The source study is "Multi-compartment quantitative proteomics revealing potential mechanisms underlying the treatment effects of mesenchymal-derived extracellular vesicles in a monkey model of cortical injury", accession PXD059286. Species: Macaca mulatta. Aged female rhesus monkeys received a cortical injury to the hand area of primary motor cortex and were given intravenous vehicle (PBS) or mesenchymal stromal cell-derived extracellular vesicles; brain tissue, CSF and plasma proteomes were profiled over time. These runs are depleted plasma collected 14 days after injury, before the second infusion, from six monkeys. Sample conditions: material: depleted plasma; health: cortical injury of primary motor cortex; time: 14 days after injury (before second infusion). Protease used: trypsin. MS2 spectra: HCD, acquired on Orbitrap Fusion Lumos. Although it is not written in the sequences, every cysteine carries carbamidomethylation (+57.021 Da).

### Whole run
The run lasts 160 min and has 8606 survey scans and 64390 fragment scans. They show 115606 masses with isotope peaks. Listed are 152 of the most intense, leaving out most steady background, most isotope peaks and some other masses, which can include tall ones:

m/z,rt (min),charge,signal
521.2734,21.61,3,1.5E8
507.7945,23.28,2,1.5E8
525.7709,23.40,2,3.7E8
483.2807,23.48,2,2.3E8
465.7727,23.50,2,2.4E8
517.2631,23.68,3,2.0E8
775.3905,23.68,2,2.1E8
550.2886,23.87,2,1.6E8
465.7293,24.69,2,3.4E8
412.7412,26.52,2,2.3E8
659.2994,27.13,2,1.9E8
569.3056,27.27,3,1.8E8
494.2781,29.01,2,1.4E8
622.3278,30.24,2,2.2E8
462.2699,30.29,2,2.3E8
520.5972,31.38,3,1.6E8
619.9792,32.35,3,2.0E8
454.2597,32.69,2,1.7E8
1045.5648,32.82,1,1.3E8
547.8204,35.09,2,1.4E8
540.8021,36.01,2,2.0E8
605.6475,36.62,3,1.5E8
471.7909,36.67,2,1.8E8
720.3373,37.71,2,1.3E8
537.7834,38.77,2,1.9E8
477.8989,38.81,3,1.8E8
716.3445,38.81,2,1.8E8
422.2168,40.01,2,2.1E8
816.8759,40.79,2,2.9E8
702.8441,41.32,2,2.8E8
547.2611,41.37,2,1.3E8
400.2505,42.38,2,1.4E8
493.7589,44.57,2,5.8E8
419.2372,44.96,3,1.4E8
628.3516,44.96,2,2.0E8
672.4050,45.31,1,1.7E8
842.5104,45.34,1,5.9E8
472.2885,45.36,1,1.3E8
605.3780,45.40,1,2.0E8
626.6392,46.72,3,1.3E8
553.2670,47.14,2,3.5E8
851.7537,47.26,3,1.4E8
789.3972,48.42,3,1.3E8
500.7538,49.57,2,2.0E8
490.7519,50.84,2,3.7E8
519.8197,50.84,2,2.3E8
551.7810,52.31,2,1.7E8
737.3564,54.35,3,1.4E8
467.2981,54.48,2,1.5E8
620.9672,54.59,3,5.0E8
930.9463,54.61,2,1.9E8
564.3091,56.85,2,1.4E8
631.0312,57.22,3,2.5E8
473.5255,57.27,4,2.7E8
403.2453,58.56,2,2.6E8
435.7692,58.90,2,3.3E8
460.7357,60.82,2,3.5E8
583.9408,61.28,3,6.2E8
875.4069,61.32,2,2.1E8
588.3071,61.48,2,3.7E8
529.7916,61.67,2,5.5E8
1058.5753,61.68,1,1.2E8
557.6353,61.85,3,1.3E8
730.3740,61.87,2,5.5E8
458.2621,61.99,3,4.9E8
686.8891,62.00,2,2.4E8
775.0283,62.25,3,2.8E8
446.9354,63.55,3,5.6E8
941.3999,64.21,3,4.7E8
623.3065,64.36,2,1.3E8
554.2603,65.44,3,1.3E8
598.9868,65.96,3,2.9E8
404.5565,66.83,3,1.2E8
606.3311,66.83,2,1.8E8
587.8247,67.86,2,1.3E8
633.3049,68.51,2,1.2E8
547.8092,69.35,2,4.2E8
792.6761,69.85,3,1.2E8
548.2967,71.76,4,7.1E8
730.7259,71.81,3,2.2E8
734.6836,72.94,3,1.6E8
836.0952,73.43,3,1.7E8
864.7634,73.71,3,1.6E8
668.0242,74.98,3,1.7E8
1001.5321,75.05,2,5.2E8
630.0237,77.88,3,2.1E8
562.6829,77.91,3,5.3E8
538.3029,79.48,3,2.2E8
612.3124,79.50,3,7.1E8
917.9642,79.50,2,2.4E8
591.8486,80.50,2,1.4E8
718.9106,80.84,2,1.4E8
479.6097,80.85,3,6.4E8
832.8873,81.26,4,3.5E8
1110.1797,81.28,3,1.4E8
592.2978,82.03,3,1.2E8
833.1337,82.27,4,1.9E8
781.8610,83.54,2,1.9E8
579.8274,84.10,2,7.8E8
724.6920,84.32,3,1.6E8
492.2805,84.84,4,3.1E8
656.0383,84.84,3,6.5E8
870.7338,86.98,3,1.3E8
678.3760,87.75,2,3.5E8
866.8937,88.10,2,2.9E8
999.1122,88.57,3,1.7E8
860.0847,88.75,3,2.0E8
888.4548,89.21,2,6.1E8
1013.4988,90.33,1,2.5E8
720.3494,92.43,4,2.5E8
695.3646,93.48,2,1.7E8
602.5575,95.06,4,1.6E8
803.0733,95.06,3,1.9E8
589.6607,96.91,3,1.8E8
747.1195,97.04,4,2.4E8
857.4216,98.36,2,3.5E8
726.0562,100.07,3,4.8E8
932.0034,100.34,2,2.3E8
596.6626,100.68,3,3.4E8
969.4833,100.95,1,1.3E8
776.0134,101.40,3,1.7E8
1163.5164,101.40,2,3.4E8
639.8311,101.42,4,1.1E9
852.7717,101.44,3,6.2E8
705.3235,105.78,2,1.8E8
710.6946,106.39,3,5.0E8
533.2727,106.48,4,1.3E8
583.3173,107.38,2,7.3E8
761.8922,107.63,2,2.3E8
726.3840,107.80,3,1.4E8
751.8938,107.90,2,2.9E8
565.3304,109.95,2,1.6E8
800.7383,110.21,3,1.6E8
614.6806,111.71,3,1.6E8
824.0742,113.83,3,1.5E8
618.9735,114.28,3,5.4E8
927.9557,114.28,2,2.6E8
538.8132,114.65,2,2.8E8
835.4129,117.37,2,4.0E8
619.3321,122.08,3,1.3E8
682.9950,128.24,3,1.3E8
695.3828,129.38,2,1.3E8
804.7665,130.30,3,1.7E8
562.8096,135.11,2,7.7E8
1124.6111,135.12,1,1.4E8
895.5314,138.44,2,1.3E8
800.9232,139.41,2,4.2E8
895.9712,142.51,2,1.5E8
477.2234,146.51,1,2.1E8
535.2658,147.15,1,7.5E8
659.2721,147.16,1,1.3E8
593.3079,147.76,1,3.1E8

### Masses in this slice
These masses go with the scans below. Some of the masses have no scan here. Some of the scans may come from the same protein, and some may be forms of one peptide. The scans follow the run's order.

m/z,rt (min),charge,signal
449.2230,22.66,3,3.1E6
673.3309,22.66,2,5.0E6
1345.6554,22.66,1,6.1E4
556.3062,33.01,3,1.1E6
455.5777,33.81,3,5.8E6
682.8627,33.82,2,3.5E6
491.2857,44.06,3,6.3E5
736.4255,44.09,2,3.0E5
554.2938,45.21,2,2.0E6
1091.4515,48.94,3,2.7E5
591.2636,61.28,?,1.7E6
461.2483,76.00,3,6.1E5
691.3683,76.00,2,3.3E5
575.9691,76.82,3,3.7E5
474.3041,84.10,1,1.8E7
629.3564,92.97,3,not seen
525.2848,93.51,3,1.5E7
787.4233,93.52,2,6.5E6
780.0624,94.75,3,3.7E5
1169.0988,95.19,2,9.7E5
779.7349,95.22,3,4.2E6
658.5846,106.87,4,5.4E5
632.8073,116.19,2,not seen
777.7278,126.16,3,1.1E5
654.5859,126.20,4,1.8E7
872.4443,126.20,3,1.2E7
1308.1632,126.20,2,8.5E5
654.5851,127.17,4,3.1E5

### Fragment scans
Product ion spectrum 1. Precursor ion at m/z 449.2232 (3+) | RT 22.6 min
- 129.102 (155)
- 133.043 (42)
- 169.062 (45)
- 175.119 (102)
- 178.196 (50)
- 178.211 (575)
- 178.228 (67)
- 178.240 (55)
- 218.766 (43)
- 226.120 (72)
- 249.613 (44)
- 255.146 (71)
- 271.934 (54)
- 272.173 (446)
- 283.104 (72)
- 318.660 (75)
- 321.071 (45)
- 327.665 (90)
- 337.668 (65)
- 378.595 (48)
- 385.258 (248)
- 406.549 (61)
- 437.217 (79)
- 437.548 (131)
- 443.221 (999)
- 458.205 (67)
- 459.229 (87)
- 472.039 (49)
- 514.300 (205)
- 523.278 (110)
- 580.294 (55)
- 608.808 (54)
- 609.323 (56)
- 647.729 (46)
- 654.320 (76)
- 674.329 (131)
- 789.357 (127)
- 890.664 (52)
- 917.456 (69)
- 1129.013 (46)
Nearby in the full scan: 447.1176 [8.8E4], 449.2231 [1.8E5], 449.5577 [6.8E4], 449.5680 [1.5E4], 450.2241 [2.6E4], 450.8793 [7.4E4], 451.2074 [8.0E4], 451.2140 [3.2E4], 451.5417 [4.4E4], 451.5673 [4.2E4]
Call: EGNKKDCELPR (prob. 99%)
Protein: Complement factor I (EGK_16010, G7MTM3)
Peaks accounted for:
- 443.221: precursor-H2O+++
- 272.173: y2
- 385.258: y3
- 514.300: y4
- 674.329: y5
- 789.357: y6
- 523.278: y8++
- 175.119: y1
- 327.665: b6-H2O++
- 459.229: y7++
- 654.320: b6-H2O
- 283.104: b3-H2O
- 255.146: y2-NH3
- 917.456: y7
- 337.668: y5++
- 580.294: y9++
- 608.808: y10++
- 169.062: b2-H2O
- 133.043: immonium C(cam)

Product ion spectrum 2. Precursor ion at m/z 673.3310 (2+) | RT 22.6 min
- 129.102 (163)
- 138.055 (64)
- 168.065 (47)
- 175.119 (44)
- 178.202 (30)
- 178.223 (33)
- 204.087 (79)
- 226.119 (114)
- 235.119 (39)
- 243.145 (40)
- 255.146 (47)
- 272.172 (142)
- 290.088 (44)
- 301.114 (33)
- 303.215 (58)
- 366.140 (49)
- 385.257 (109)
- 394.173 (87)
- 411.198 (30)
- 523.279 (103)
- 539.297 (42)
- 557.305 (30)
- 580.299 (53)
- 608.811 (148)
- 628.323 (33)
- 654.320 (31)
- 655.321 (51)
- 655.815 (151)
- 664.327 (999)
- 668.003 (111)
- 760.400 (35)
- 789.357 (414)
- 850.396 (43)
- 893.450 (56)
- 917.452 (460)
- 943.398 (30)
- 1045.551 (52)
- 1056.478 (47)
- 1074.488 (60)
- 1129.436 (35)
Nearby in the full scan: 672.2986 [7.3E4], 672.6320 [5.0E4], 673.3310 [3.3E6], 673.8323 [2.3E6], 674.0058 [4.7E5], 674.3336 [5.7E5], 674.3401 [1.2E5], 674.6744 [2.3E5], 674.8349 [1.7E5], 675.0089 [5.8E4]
The same neutral mass as scan 1, in a different charge state and at about the same time. Shared peaks include scan 1's y1, y2, y3, y6, y7, y8++, y9++ and y10++.
Call: EGNKKDCELPR (prob. 99%)
Protein: Complement factor I (EGK_16010, G7MTM3)
Peaks accounted for:
- 664.327: precursor-H2O++
- 917.452: y7
- 789.357: y6
- 608.811: y10++
- 272.172: y2
- 385.257: y3
- 523.279: y8++
- 1074.488: b9
- 580.299: y9++
- 1045.551: y8
- 1056.478: b9-H2O
- 255.146: y2-NH3
- 175.119: y1
- 539.297: b5-H2O
- 243.145: internal NK
- 301.114: b3
- 654.320: b6-H2O
- 557.305: b5
- 943.398: b8-H2O
- 411.198: b4-H2O

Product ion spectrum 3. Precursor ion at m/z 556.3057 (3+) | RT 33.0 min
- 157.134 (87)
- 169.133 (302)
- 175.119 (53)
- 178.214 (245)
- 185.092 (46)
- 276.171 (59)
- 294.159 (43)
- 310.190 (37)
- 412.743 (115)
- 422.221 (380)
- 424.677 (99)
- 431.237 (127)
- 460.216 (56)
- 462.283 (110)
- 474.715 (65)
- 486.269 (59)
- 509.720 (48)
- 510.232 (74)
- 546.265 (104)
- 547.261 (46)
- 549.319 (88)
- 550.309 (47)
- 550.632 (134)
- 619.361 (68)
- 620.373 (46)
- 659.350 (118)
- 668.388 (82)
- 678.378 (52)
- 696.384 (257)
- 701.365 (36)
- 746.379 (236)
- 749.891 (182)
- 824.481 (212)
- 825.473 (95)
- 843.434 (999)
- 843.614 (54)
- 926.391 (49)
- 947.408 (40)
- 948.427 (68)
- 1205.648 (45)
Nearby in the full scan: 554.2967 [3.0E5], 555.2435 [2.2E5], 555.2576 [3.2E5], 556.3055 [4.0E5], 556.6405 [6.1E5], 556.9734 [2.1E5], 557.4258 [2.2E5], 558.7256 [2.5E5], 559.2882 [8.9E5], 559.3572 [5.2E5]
Call: unassigned

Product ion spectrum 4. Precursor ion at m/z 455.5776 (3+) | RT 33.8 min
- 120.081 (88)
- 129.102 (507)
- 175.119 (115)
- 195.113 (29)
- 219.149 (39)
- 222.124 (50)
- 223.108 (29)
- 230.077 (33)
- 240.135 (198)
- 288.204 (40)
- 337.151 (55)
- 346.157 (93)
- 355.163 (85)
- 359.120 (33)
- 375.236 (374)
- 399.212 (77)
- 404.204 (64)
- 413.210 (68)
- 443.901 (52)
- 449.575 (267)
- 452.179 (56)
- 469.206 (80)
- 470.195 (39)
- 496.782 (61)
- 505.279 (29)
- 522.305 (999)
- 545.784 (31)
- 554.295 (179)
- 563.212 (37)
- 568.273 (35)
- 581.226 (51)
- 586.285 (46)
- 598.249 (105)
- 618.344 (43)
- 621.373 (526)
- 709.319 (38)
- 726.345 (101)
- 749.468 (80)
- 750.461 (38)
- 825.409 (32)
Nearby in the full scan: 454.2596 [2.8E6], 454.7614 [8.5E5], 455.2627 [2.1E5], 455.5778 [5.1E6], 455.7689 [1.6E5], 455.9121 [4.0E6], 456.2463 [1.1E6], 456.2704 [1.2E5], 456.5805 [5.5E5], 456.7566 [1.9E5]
Call: EKDNEKVFSLR (prob. 99%)
Protein: Complement factor I (EGK_16010, G7MTM3)
Peaks accounted for:
- 522.305: y4
- 621.373: y5
- 375.236: y3
- 449.575: precursor-H2O+++
- 240.135: b2-H2O
- 554.295: y9++
- 175.119: y1
- 598.249: b5-H2O
- 726.345: b6-H2O
- 120.081: immonium F
- 355.163: b3-H2O
- 749.468: y6
- 469.206: b4-H2O
- 413.210: b7-H2O++
- 496.782: y8++
- 618.344: y10++
- 288.204: y2
- 359.120: internal DNE
- 230.077: internal DN
- 825.409: b7-H2O
- 545.784: y9-NH3++
- 505.279: y4-NH3

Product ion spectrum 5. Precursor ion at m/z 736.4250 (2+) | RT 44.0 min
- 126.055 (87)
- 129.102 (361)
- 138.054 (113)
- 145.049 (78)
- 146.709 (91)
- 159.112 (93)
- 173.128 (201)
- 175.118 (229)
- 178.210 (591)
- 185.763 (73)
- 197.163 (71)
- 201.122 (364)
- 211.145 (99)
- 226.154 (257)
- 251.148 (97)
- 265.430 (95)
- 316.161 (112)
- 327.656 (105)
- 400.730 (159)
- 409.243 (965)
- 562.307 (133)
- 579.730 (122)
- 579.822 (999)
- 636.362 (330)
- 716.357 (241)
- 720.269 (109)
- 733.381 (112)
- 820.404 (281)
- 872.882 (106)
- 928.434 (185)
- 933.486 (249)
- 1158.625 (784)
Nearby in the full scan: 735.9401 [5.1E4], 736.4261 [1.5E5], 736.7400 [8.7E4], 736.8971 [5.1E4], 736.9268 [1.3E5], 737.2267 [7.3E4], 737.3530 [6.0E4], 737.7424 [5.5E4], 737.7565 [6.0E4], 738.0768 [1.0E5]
Call: SLLPKLSCGVKNR (prob. 99%)
Protein: Complement factor I (EGK_16010, G7MTM3)
Peaks accounted for:
- 579.822: y10++
- 1158.625: y10
- 201.122: b2
- 636.362: y11++
- 820.404: y7
- 226.154: internal PK
- 933.486: y8
- 175.118: y1
- 173.128: a2
- 211.145: internal LP

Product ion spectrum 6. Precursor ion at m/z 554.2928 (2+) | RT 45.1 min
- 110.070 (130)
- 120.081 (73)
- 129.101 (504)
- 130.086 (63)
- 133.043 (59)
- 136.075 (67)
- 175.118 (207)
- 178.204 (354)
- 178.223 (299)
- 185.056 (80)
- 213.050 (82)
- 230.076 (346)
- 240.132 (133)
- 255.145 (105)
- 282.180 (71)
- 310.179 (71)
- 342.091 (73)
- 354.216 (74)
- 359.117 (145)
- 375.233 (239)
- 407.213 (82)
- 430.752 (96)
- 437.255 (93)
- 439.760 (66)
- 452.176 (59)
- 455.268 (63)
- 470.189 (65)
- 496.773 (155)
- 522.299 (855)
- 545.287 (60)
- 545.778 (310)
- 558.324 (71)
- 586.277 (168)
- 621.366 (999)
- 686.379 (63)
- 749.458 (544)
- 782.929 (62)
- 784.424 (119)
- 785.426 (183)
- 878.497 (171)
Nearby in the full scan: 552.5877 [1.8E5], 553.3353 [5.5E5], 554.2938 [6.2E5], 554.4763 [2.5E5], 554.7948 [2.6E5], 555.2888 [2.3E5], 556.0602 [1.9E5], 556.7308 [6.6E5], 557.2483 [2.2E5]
Against scan 4, the neutral mass is about 257.14 Da lighter. Shared peaks include scan 4's y1, y3, y4, y5, y6 and y8++.
Call: DNEKVFSLR (prob. 99%)
Protein: Complement factor I (EGK_16010, G7MTM3)
Peaks accounted for:
- 621.366: y5
- 522.299: y4
- 749.458: y6
- 230.076: b2
- 545.778: precursor-NH3++
- 375.233: y3
- 175.118: y1
- 878.497: y7
- 586.277: b5
- 496.773: y8++
- 359.117: b3
- 430.752: y7-H2O++
- 213.050: b2-NH3
- 342.091: b3-NH3
- 120.081: immonium F
- 439.760: y7++
- 470.189: b4-NH3
- 545.287: precursor-H2O++

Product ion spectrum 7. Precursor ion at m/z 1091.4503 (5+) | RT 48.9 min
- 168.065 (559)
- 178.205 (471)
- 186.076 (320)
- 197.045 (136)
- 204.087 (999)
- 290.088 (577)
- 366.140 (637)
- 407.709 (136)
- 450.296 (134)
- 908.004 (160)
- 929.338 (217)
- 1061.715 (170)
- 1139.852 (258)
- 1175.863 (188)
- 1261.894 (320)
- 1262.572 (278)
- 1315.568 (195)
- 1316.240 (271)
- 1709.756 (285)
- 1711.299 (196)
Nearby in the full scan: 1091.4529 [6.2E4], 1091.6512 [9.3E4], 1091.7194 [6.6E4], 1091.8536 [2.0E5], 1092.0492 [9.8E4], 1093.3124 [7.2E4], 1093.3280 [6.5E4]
Call: no confident match

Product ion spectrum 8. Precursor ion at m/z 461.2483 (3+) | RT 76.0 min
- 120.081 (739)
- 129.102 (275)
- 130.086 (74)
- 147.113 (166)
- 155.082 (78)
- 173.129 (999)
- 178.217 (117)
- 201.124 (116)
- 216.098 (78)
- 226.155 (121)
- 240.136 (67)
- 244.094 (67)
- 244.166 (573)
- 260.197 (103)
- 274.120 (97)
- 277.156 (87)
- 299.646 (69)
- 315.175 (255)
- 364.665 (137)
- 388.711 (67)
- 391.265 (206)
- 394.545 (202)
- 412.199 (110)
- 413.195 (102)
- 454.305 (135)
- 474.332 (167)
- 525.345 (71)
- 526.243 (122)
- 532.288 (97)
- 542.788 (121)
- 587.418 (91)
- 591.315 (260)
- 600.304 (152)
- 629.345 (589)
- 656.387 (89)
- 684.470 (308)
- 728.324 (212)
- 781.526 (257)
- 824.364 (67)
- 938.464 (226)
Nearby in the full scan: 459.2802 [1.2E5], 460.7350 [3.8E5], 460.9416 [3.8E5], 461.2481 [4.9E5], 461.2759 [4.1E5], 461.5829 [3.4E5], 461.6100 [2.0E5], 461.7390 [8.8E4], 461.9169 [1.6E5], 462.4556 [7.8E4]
Call: SLPGFSHMAPLPK (prob. 99%)
Protein: Apolipoprotein F (EGK_03804, A0A8J8YD62)
Peaks accounted for:
- 173.129: a2
- 120.081: immonium F
- 244.166: y2
- 129.102: y1-H2O
- 591.315: y11++
- 394.545: y11+++
- 147.113: y1
- 454.305: y4
- 526.243: internal PGFSH
- 226.155: y2-H2O
- 542.788: y10++
- 201.124: b2
- 656.387: y6
- 155.082: internal PG
- 130.086: y1-NH3
- 525.345: y5
- 388.711: y7-NH3++

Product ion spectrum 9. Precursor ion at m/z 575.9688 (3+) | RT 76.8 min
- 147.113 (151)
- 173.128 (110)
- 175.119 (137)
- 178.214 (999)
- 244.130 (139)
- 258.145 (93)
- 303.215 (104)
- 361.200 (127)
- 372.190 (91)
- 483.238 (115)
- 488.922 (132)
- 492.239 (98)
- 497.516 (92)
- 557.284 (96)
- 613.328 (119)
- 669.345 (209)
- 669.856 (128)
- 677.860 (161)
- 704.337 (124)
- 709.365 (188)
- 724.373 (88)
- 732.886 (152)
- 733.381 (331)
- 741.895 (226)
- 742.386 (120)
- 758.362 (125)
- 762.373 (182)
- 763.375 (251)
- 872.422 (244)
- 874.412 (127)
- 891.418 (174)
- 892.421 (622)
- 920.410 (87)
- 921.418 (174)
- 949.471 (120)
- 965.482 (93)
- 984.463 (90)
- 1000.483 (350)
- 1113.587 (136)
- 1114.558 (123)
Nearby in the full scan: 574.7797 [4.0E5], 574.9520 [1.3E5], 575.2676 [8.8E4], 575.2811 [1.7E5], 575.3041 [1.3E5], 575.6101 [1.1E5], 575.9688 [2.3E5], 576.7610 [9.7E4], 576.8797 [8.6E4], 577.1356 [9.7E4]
Call: SGVQQLIQYYQDRK (prob. 99%)
Protein: Apolipoprotein F (EGK_03804, A0A8J8YD62)
Peaks accounted for:
- 1000.483: y7
- 733.381: y11-NH3++
- 872.422: y6
- 741.895: y11++
- 669.345: y10-NH3++
- 709.365: y5
- 677.860: y10++
- 732.886: y11-H2O++
- 147.113: y1
- 244.130: b3
- 1113.587: y8
- 613.328: b6
- 303.215: y2
- 492.239: y7-NH3++
- 557.284: y8++
- 372.190: b4

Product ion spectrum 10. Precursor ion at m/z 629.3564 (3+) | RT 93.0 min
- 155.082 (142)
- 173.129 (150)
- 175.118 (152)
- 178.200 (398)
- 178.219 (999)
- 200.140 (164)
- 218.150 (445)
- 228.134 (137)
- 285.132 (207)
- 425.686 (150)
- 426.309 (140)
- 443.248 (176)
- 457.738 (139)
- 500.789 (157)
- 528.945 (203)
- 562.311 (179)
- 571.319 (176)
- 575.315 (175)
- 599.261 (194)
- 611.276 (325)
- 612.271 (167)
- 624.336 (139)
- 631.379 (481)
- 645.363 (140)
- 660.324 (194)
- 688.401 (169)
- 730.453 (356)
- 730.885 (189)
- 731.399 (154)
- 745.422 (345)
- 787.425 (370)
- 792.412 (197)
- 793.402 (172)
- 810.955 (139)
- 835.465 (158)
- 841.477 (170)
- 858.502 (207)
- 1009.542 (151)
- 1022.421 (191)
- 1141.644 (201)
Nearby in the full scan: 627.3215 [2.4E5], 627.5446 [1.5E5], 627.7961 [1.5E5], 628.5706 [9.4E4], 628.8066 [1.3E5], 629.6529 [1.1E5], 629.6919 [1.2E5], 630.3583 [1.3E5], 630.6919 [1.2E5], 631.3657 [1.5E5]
Call: LAKLGDFPWQVGIKDAK (prob. 90%)
Protein: Complement factor I (EGK_16010, G7MTM3)
Peaks accounted for:
- 631.379: y6
- 218.150: y2
- 787.425: y14++
- 730.453: y7
- 745.422: b7
- 858.502: y8
- 1141.644: y10
- 730.885: y13++
- 562.311: y10-H2O++
- 571.319: y10++
- 841.477: y8-NH3
- 200.140: y2-H2O
- 426.309: b4

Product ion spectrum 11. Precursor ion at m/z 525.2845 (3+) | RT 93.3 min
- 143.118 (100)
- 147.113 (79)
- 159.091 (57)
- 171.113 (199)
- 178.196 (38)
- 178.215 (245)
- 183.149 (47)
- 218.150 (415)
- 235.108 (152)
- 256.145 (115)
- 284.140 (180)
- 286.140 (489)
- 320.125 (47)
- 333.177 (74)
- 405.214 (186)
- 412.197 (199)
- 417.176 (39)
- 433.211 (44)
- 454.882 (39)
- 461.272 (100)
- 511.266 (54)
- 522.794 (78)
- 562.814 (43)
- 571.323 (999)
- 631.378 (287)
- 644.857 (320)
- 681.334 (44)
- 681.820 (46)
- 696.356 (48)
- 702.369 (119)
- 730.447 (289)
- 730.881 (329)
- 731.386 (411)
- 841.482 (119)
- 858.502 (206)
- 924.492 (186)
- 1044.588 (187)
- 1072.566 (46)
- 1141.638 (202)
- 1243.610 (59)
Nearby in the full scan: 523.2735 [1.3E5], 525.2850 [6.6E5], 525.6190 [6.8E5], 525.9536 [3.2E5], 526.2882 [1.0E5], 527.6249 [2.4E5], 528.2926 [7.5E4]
Against scan 10, the neutral mass is about 312.22 Da lighter. The peaks in common include scan 10's y2, y6, y7, y8, y10, y10++ and y13++. Shifted by that mass: that scan's b7 to 433.211 (b4 here).
Call: LGDFPWQVGIKDAK (prob. 99%)
Protein: Complement factor I (EGK_16010, G7MTM3)
Peaks accounted for:
- 571.323: y10++
- 286.140: b3
- 218.150: y2
- 731.386: y13++ isotope
- 730.881: y13++
- 644.857: y11++
- 730.447: y7
- 631.378: y6
- 858.502: y8
- 1141.638: y10
- 171.113: b2
- 412.197: internal PWQ
- 1044.588: y9
- 405.214: a4
- 284.140: internal PW
- 841.482: y8-NH3
- 702.369: y12++
- 256.145: internal PW-CO
- 143.118: a2
- 461.272: y4
- 147.113: y1
- 522.794: y9++
- 333.177: y3
- 159.091: immonium W
- 511.266: internal PWQV
- 320.125: internal GDF
- 433.211: b4
- 562.814: y10-NH3++
- 417.176: internal GDFP

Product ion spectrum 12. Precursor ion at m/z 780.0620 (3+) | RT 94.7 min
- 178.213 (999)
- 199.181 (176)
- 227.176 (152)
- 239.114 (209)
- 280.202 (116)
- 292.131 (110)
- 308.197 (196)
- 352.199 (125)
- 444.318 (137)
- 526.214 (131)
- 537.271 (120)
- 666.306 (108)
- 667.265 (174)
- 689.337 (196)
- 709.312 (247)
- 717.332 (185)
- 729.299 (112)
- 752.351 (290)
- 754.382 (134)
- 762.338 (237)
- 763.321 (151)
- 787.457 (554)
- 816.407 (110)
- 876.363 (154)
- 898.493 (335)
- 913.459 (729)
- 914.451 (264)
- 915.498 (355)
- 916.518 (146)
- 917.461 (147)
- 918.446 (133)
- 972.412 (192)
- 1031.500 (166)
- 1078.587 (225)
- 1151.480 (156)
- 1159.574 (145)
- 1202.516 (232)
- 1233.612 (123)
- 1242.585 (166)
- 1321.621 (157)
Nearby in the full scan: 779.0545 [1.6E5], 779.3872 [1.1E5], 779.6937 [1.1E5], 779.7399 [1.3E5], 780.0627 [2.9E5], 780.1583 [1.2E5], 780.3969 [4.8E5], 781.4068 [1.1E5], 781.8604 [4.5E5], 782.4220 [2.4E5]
Call: IIFHENYNAGTYQN[+0.9840]DIALIK (prob. 95%)
Protein: Complement factor I (EGK_16010, G7MTM3)
Peaks accounted for:
- 787.457: y7
- 915.498: y8
- 898.493: y8-NH3
- 914.451: y16++
- 1078.587: y9
- 199.181: a2
- 1242.585: b11-H2O
- 1031.500: b8
- 227.176: b2
- 917.461: b7
- 1159.574: b10
- 444.318: y4
- 754.382: b6

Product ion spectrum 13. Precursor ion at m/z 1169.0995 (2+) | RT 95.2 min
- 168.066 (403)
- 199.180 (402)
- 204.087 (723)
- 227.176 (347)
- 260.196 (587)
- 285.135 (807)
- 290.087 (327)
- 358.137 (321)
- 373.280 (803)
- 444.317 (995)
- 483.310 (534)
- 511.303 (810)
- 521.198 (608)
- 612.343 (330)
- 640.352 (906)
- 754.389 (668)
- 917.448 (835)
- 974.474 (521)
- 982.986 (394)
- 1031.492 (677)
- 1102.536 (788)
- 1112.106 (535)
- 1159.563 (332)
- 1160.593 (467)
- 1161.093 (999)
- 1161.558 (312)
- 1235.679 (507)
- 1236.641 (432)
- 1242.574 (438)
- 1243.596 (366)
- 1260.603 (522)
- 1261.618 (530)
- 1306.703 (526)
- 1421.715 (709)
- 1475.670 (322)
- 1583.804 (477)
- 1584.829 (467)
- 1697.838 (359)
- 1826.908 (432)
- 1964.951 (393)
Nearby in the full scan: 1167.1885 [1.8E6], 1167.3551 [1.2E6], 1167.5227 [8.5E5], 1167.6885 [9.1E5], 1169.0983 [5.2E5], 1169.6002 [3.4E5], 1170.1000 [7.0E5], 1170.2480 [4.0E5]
Compared with scan 12, this peptide measures about 0.98 Da lighter. Recurring here: that scan's b2, b6, b7, b8, b10 and y4.
Call: IIFHENYNAGTYQNDIALIK (prob. 99%)
Protein: Complement factor I (EGK_16010, G7MTM3)
Peaks accounted for:
- 1161.093: precursor-NH3++ isotope
- 444.317: y4
- 640.352: b5
- 917.448: b7
- 511.303: b4
- 285.135: internal FH
- 373.280: y3
- 1102.536: b9
- 1031.492: b8
- 754.389: b6
- 521.198: internal ENYN
- 260.196: y2
- 483.310: a4
- 1306.703: y12
- 1260.603: b11
- 1235.679: y11
- 1583.804: y14
- 1160.593: precursor-NH3++
- 1242.574: b11-H2O
- 1826.908: y16
- 199.180: a2
- 1964.951: b17
- 1243.596: b11-NH3
- 1697.838: y15
- 227.176: b2
- 1159.563: b10
- 358.137: internal QND

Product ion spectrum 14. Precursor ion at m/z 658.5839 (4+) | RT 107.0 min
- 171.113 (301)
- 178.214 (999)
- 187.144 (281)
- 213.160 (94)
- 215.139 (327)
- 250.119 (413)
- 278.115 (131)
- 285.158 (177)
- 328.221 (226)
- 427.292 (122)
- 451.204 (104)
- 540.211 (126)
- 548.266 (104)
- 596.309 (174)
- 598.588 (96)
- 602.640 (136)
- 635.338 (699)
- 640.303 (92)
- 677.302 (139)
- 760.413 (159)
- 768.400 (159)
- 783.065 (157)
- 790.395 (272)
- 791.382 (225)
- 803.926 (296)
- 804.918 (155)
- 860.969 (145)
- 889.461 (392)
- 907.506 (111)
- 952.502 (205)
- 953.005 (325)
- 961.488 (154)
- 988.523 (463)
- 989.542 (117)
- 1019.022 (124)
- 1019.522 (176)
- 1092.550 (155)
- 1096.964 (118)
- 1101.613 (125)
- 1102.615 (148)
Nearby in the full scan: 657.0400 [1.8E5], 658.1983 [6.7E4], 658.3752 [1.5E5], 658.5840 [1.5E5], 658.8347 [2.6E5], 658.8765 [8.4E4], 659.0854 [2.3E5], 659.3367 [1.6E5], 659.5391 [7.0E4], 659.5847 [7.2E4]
Call: VANYFDW[+15.9949]ISYHVGRPLISQHNV (prob. 40%)
Protein: Complement factor I (EGK_16010, G7MTM3), if the peptide is right
Peaks accounted for:
- 953.005: y16-NH3++
- 171.113: b2
- 803.926: y14++
- 952.502: y16-H2O++
- 285.158: b3
- 1019.522: y17++ isotope
- 760.413: y13++
- 783.065: y19+++
- 1092.550: y18++
- 961.488: y16++
- 1102.615: y10-H2O
- 540.211: internal NYFD
- 1019.022: y17++
- 907.506: y8

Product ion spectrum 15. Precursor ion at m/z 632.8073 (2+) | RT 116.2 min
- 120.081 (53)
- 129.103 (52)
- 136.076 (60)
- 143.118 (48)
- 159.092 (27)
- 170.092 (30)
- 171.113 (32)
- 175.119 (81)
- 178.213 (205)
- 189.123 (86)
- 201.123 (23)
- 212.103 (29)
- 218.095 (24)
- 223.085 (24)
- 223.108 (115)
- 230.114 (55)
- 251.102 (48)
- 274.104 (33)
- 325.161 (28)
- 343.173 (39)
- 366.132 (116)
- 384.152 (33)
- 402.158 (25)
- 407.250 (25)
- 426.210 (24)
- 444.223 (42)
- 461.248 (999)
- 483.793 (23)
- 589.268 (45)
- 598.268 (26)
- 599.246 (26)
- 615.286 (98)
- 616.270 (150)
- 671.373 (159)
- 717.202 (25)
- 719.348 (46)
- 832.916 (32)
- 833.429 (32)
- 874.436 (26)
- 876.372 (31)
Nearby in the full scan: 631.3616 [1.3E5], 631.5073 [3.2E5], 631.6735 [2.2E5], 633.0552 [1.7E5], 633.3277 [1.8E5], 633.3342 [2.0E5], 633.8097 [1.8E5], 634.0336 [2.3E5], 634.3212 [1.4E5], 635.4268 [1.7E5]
Call: SYDLDPGAGSLGI (prob. 90%)
Protein: Apolipoprotein F (EGK_03804, A0A8J8YD62)
Peaks accounted for:
- 671.373: y8
- 366.132: b3
- 223.108: a2
- 189.123: y2
- 136.076: immonium Y
- 251.102: b2
- 171.113: y2-H2O
- 876.372: b9

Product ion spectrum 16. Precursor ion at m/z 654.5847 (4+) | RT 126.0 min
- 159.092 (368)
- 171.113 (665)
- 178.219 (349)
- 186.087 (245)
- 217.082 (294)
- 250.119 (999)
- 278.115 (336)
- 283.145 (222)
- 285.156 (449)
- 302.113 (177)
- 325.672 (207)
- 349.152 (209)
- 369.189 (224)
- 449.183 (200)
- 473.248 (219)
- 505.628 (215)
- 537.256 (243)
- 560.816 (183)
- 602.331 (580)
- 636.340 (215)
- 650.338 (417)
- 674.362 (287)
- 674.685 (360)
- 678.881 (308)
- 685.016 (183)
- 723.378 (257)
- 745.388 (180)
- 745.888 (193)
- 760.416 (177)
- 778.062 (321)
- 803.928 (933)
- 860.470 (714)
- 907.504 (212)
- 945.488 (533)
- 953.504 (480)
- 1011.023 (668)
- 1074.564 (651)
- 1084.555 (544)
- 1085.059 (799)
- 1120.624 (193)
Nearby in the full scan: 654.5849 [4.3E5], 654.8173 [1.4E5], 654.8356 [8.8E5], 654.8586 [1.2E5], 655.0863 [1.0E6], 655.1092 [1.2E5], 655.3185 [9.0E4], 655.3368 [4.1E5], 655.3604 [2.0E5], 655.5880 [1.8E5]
Call: VANYFDWISYHVGRPLISQHNV (prob. 99%)
Protein: Complement factor I (EGK_16010, G7MTM3)
Peaks accounted for:
- 250.119: internal NY-CO
- 803.928: y14++
- 1085.059: y18++ isotope
- 860.470: y15++
- 1011.023: y17++
- 171.113: b2
- 1084.555: y18++
- 953.504: y16++
- 285.156: b3
- 159.092: immonium W
- 278.115: internal NY
- 678.881: y12++
- 723.378: y18+++
- 186.087: internal AN
- 369.189: y3
- 907.504: y8
- 349.152: internal ANY
- 449.183: internal FDW
- 1120.624: y10
- 560.816: y10++
- 302.113: internal DW
- 760.416: y13++
Probable second peptide in the scan: DRQHLPLIKMNPVPDLFPPNFK (4+), giving b4 537.256, y5 602.331, b5 650.338, y9 1074.564

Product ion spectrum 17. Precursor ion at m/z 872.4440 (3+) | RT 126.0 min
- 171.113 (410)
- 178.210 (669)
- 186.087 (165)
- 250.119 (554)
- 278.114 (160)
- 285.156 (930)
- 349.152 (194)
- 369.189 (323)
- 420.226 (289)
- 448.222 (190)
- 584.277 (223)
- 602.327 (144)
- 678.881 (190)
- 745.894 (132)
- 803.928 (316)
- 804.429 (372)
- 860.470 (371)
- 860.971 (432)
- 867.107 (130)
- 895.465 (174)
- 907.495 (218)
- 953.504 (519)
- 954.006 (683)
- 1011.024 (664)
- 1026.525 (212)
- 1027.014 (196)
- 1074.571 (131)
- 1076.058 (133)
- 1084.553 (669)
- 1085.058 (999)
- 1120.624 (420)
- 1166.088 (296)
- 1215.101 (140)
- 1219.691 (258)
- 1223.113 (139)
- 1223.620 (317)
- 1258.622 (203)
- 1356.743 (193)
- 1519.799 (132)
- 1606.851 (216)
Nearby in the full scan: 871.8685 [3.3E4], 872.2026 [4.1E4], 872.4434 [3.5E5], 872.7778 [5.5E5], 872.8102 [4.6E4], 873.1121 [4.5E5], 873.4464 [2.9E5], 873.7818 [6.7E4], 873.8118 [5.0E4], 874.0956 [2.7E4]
The same neutral mass as scan 16, in a different charge state and at about the same time. Shared peaks include scan 16's y8, y10, y12++, y14++, y15++, y16++, y17++ and y18++.
Call: VANYFDWISYHVGRPLISQHNV (prob. 99%)
Protein: Complement factor I (EGK_16010, G7MTM3)
Peaks accounted for:
- 1085.058: y18++ isotope
- 285.156: b3
- 954.006: y16++ isotope
- 1084.553: y18++
- 1011.024: y17++
- 250.119: internal NY-CO
- 953.504: y16++
- 860.971: y15++ isotope
- 1120.624: y10
- 171.113: b2
- 804.429: y14++ isotope
- 860.470: y15++
- 369.189: y3
- 1223.620: y20++ isotope
- 803.928: y14++
- 1166.088: y19++
- 420.226: a4
- 1219.691: y11
- 584.277: y5
- 907.495: y8
- 1606.851: y14
- 1258.622: y21++
- 349.152: internal ANY
- 1356.743: y12
- 678.881: y12++
- 448.222: b4
- 186.087: internal AN
- 278.114: internal NY
- 1223.113: y20++
- 1076.058: y18-NH3++
- 1519.799: y13

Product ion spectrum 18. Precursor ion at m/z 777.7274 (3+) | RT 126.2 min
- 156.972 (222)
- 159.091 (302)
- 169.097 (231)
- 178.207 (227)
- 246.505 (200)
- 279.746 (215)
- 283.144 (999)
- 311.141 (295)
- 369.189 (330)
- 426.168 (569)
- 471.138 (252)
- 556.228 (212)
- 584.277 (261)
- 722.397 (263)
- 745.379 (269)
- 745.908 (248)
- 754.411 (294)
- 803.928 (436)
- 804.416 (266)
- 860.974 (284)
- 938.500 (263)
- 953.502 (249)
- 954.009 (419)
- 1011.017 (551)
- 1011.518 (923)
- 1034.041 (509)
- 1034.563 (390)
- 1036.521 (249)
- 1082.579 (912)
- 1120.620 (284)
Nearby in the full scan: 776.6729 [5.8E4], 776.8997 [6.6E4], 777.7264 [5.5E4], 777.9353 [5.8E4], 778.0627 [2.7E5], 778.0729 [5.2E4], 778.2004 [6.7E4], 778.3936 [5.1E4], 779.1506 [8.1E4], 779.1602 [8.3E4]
Compared with scan 16, this peptide measures about 284.15 Da lighter. The peaks in common include scan 16's y3, y10, y14++, y16++ and y17++.
Call: YFDWISYHVGRPLISQHNV (prob. 90%)
Protein: Complement factor I (EGK_16010, G7MTM3)
Peaks accounted for:
- 283.144: a2
- 1011.518: y17++ isotope
- 426.168: b3
- 1011.017: y17++
- 803.928: y14++
- 954.009: y16++ isotope
- 369.189: y3
- 159.091: immonium W
- 311.141: b2
- 1120.620: y10
- 584.277: y5
- 953.502: y16++

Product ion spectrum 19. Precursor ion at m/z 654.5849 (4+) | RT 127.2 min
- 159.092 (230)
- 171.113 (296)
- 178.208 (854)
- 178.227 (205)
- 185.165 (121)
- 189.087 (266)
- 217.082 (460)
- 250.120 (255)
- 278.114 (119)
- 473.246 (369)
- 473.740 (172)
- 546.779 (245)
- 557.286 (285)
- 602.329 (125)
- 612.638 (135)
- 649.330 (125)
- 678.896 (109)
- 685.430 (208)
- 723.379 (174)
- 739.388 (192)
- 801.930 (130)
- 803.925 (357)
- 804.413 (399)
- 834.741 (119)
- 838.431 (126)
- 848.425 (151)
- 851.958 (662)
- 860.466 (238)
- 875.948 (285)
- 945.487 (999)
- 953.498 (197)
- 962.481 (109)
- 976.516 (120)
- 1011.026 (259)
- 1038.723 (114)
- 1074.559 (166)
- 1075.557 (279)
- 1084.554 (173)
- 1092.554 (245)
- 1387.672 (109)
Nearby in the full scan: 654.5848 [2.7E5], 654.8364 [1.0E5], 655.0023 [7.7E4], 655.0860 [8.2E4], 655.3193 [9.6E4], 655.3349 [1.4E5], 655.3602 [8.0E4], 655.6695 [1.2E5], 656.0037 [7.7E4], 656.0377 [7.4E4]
The same neutral mass as scan 17, in a different charge state. Recurring here: scan 17's b2, y14++, y15++, y16++, y17++ and y18++.
Call: VANYFDWISYHVGRPLISQHNV (prob. 90%)
Protein: Complement factor I (EGK_16010, G7MTM3)
Peaks accounted for:
- 851.958: y15-NH3++
- 803.925: y14++
- 171.113: b2
- 1075.557: y18-H2O++
- 1011.026: y17++
- 860.466: y15++
- 159.092: immonium W
- 953.498: y16++
- 723.379: y18+++
- 1084.554: y18++

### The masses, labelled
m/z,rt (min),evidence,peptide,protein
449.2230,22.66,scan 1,EGNKKDCELPR,Complement factor I (G7MTM3)
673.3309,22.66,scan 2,EGNKKDCELPR,Complement factor I (G7MTM3)
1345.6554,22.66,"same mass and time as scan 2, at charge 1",EGNKKDCELPR,Complement factor I (G7MTM3)
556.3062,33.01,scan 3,unknown,-
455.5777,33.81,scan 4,EKDNEKVFSLR,Complement factor I (G7MTM3)
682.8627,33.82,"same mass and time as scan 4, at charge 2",EKDNEKVFSLR,Complement factor I (G7MTM3)
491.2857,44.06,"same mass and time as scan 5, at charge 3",SLLPKLSCGVKNR,Complement factor I (G7MTM3)
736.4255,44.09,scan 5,SLLPKLSCGVKNR,Complement factor I (G7MTM3)
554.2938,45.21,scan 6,DNEKVFSLR,Complement factor I (G7MTM3)
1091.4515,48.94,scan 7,unknown,-
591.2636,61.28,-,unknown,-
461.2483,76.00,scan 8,SLPGFSHMAPLPK,Apolipoprotein F (A0A8J8YD62)
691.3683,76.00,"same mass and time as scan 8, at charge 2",SLPGFSHMAPLPK,Apolipoprotein F (A0A8J8YD62)
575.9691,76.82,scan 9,SGVQQLIQYYQDRK,Apolipoprotein F (A0A8J8YD62)
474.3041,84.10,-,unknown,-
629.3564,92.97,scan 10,LAKLGDFPWQVGIKDAK,Complement factor I (G7MTM3)
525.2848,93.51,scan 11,LGDFPWQVGIKDAK,Complement factor I (G7MTM3)
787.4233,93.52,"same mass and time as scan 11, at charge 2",LGDFPWQVGIKDAK,Complement factor I (G7MTM3)
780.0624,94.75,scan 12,IIFHENYNAGTYQN[+0.9840]DIALIK,Complement factor I (G7MTM3)
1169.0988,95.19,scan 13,IIFHENYNAGTYQNDIALIK,Complement factor I (G7MTM3)
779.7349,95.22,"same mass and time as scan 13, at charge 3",IIFHENYNAGTYQNDIALIK,Complement factor I (G7MTM3)
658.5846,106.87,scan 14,VANYFDW[+15.9949]ISYHVGRPLISQHNV (only a guess),"Complement factor I (G7MTM3), if the peptide is right"
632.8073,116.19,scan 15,SYDLDPGAGSLGI,Apolipoprotein F (A0A8J8YD62)
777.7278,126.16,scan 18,YFDWISYHVGRPLISQHNV,Complement factor I (G7MTM3)
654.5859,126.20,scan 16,VANYFDWISYHVGRPLISQHNV,Complement factor I (G7MTM3)
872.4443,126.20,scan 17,VANYFDWISYHVGRPLISQHNV,Complement factor I (G7MTM3)
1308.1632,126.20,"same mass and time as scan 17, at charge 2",VANYFDWISYHVGRPLISQHNV,Complement factor I (G7MTM3)
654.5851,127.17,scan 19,VANYFDWISYHVGRPLISQHNV,Complement factor I (G7MTM3)

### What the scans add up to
- Scans 1, 2, 4, 5, 6, 10, 11, 12, 13, 16, 17, 18 and 19: 9 peptides of Complement factor I (EGK_16010, G7MTM3). These scans cover residues 328-340, 353-369, 423-442, 446-456, 483-493 and 570-591 of its 591 residues. Scan 14 may belong here too.
- Scans 8, 9 and 15: 3 peptides of Apolipoprotein F (EGK_03804, A0A8J8YD62). These scans cover residues 72-84, 251-264 and 314-326 of its 326 residues.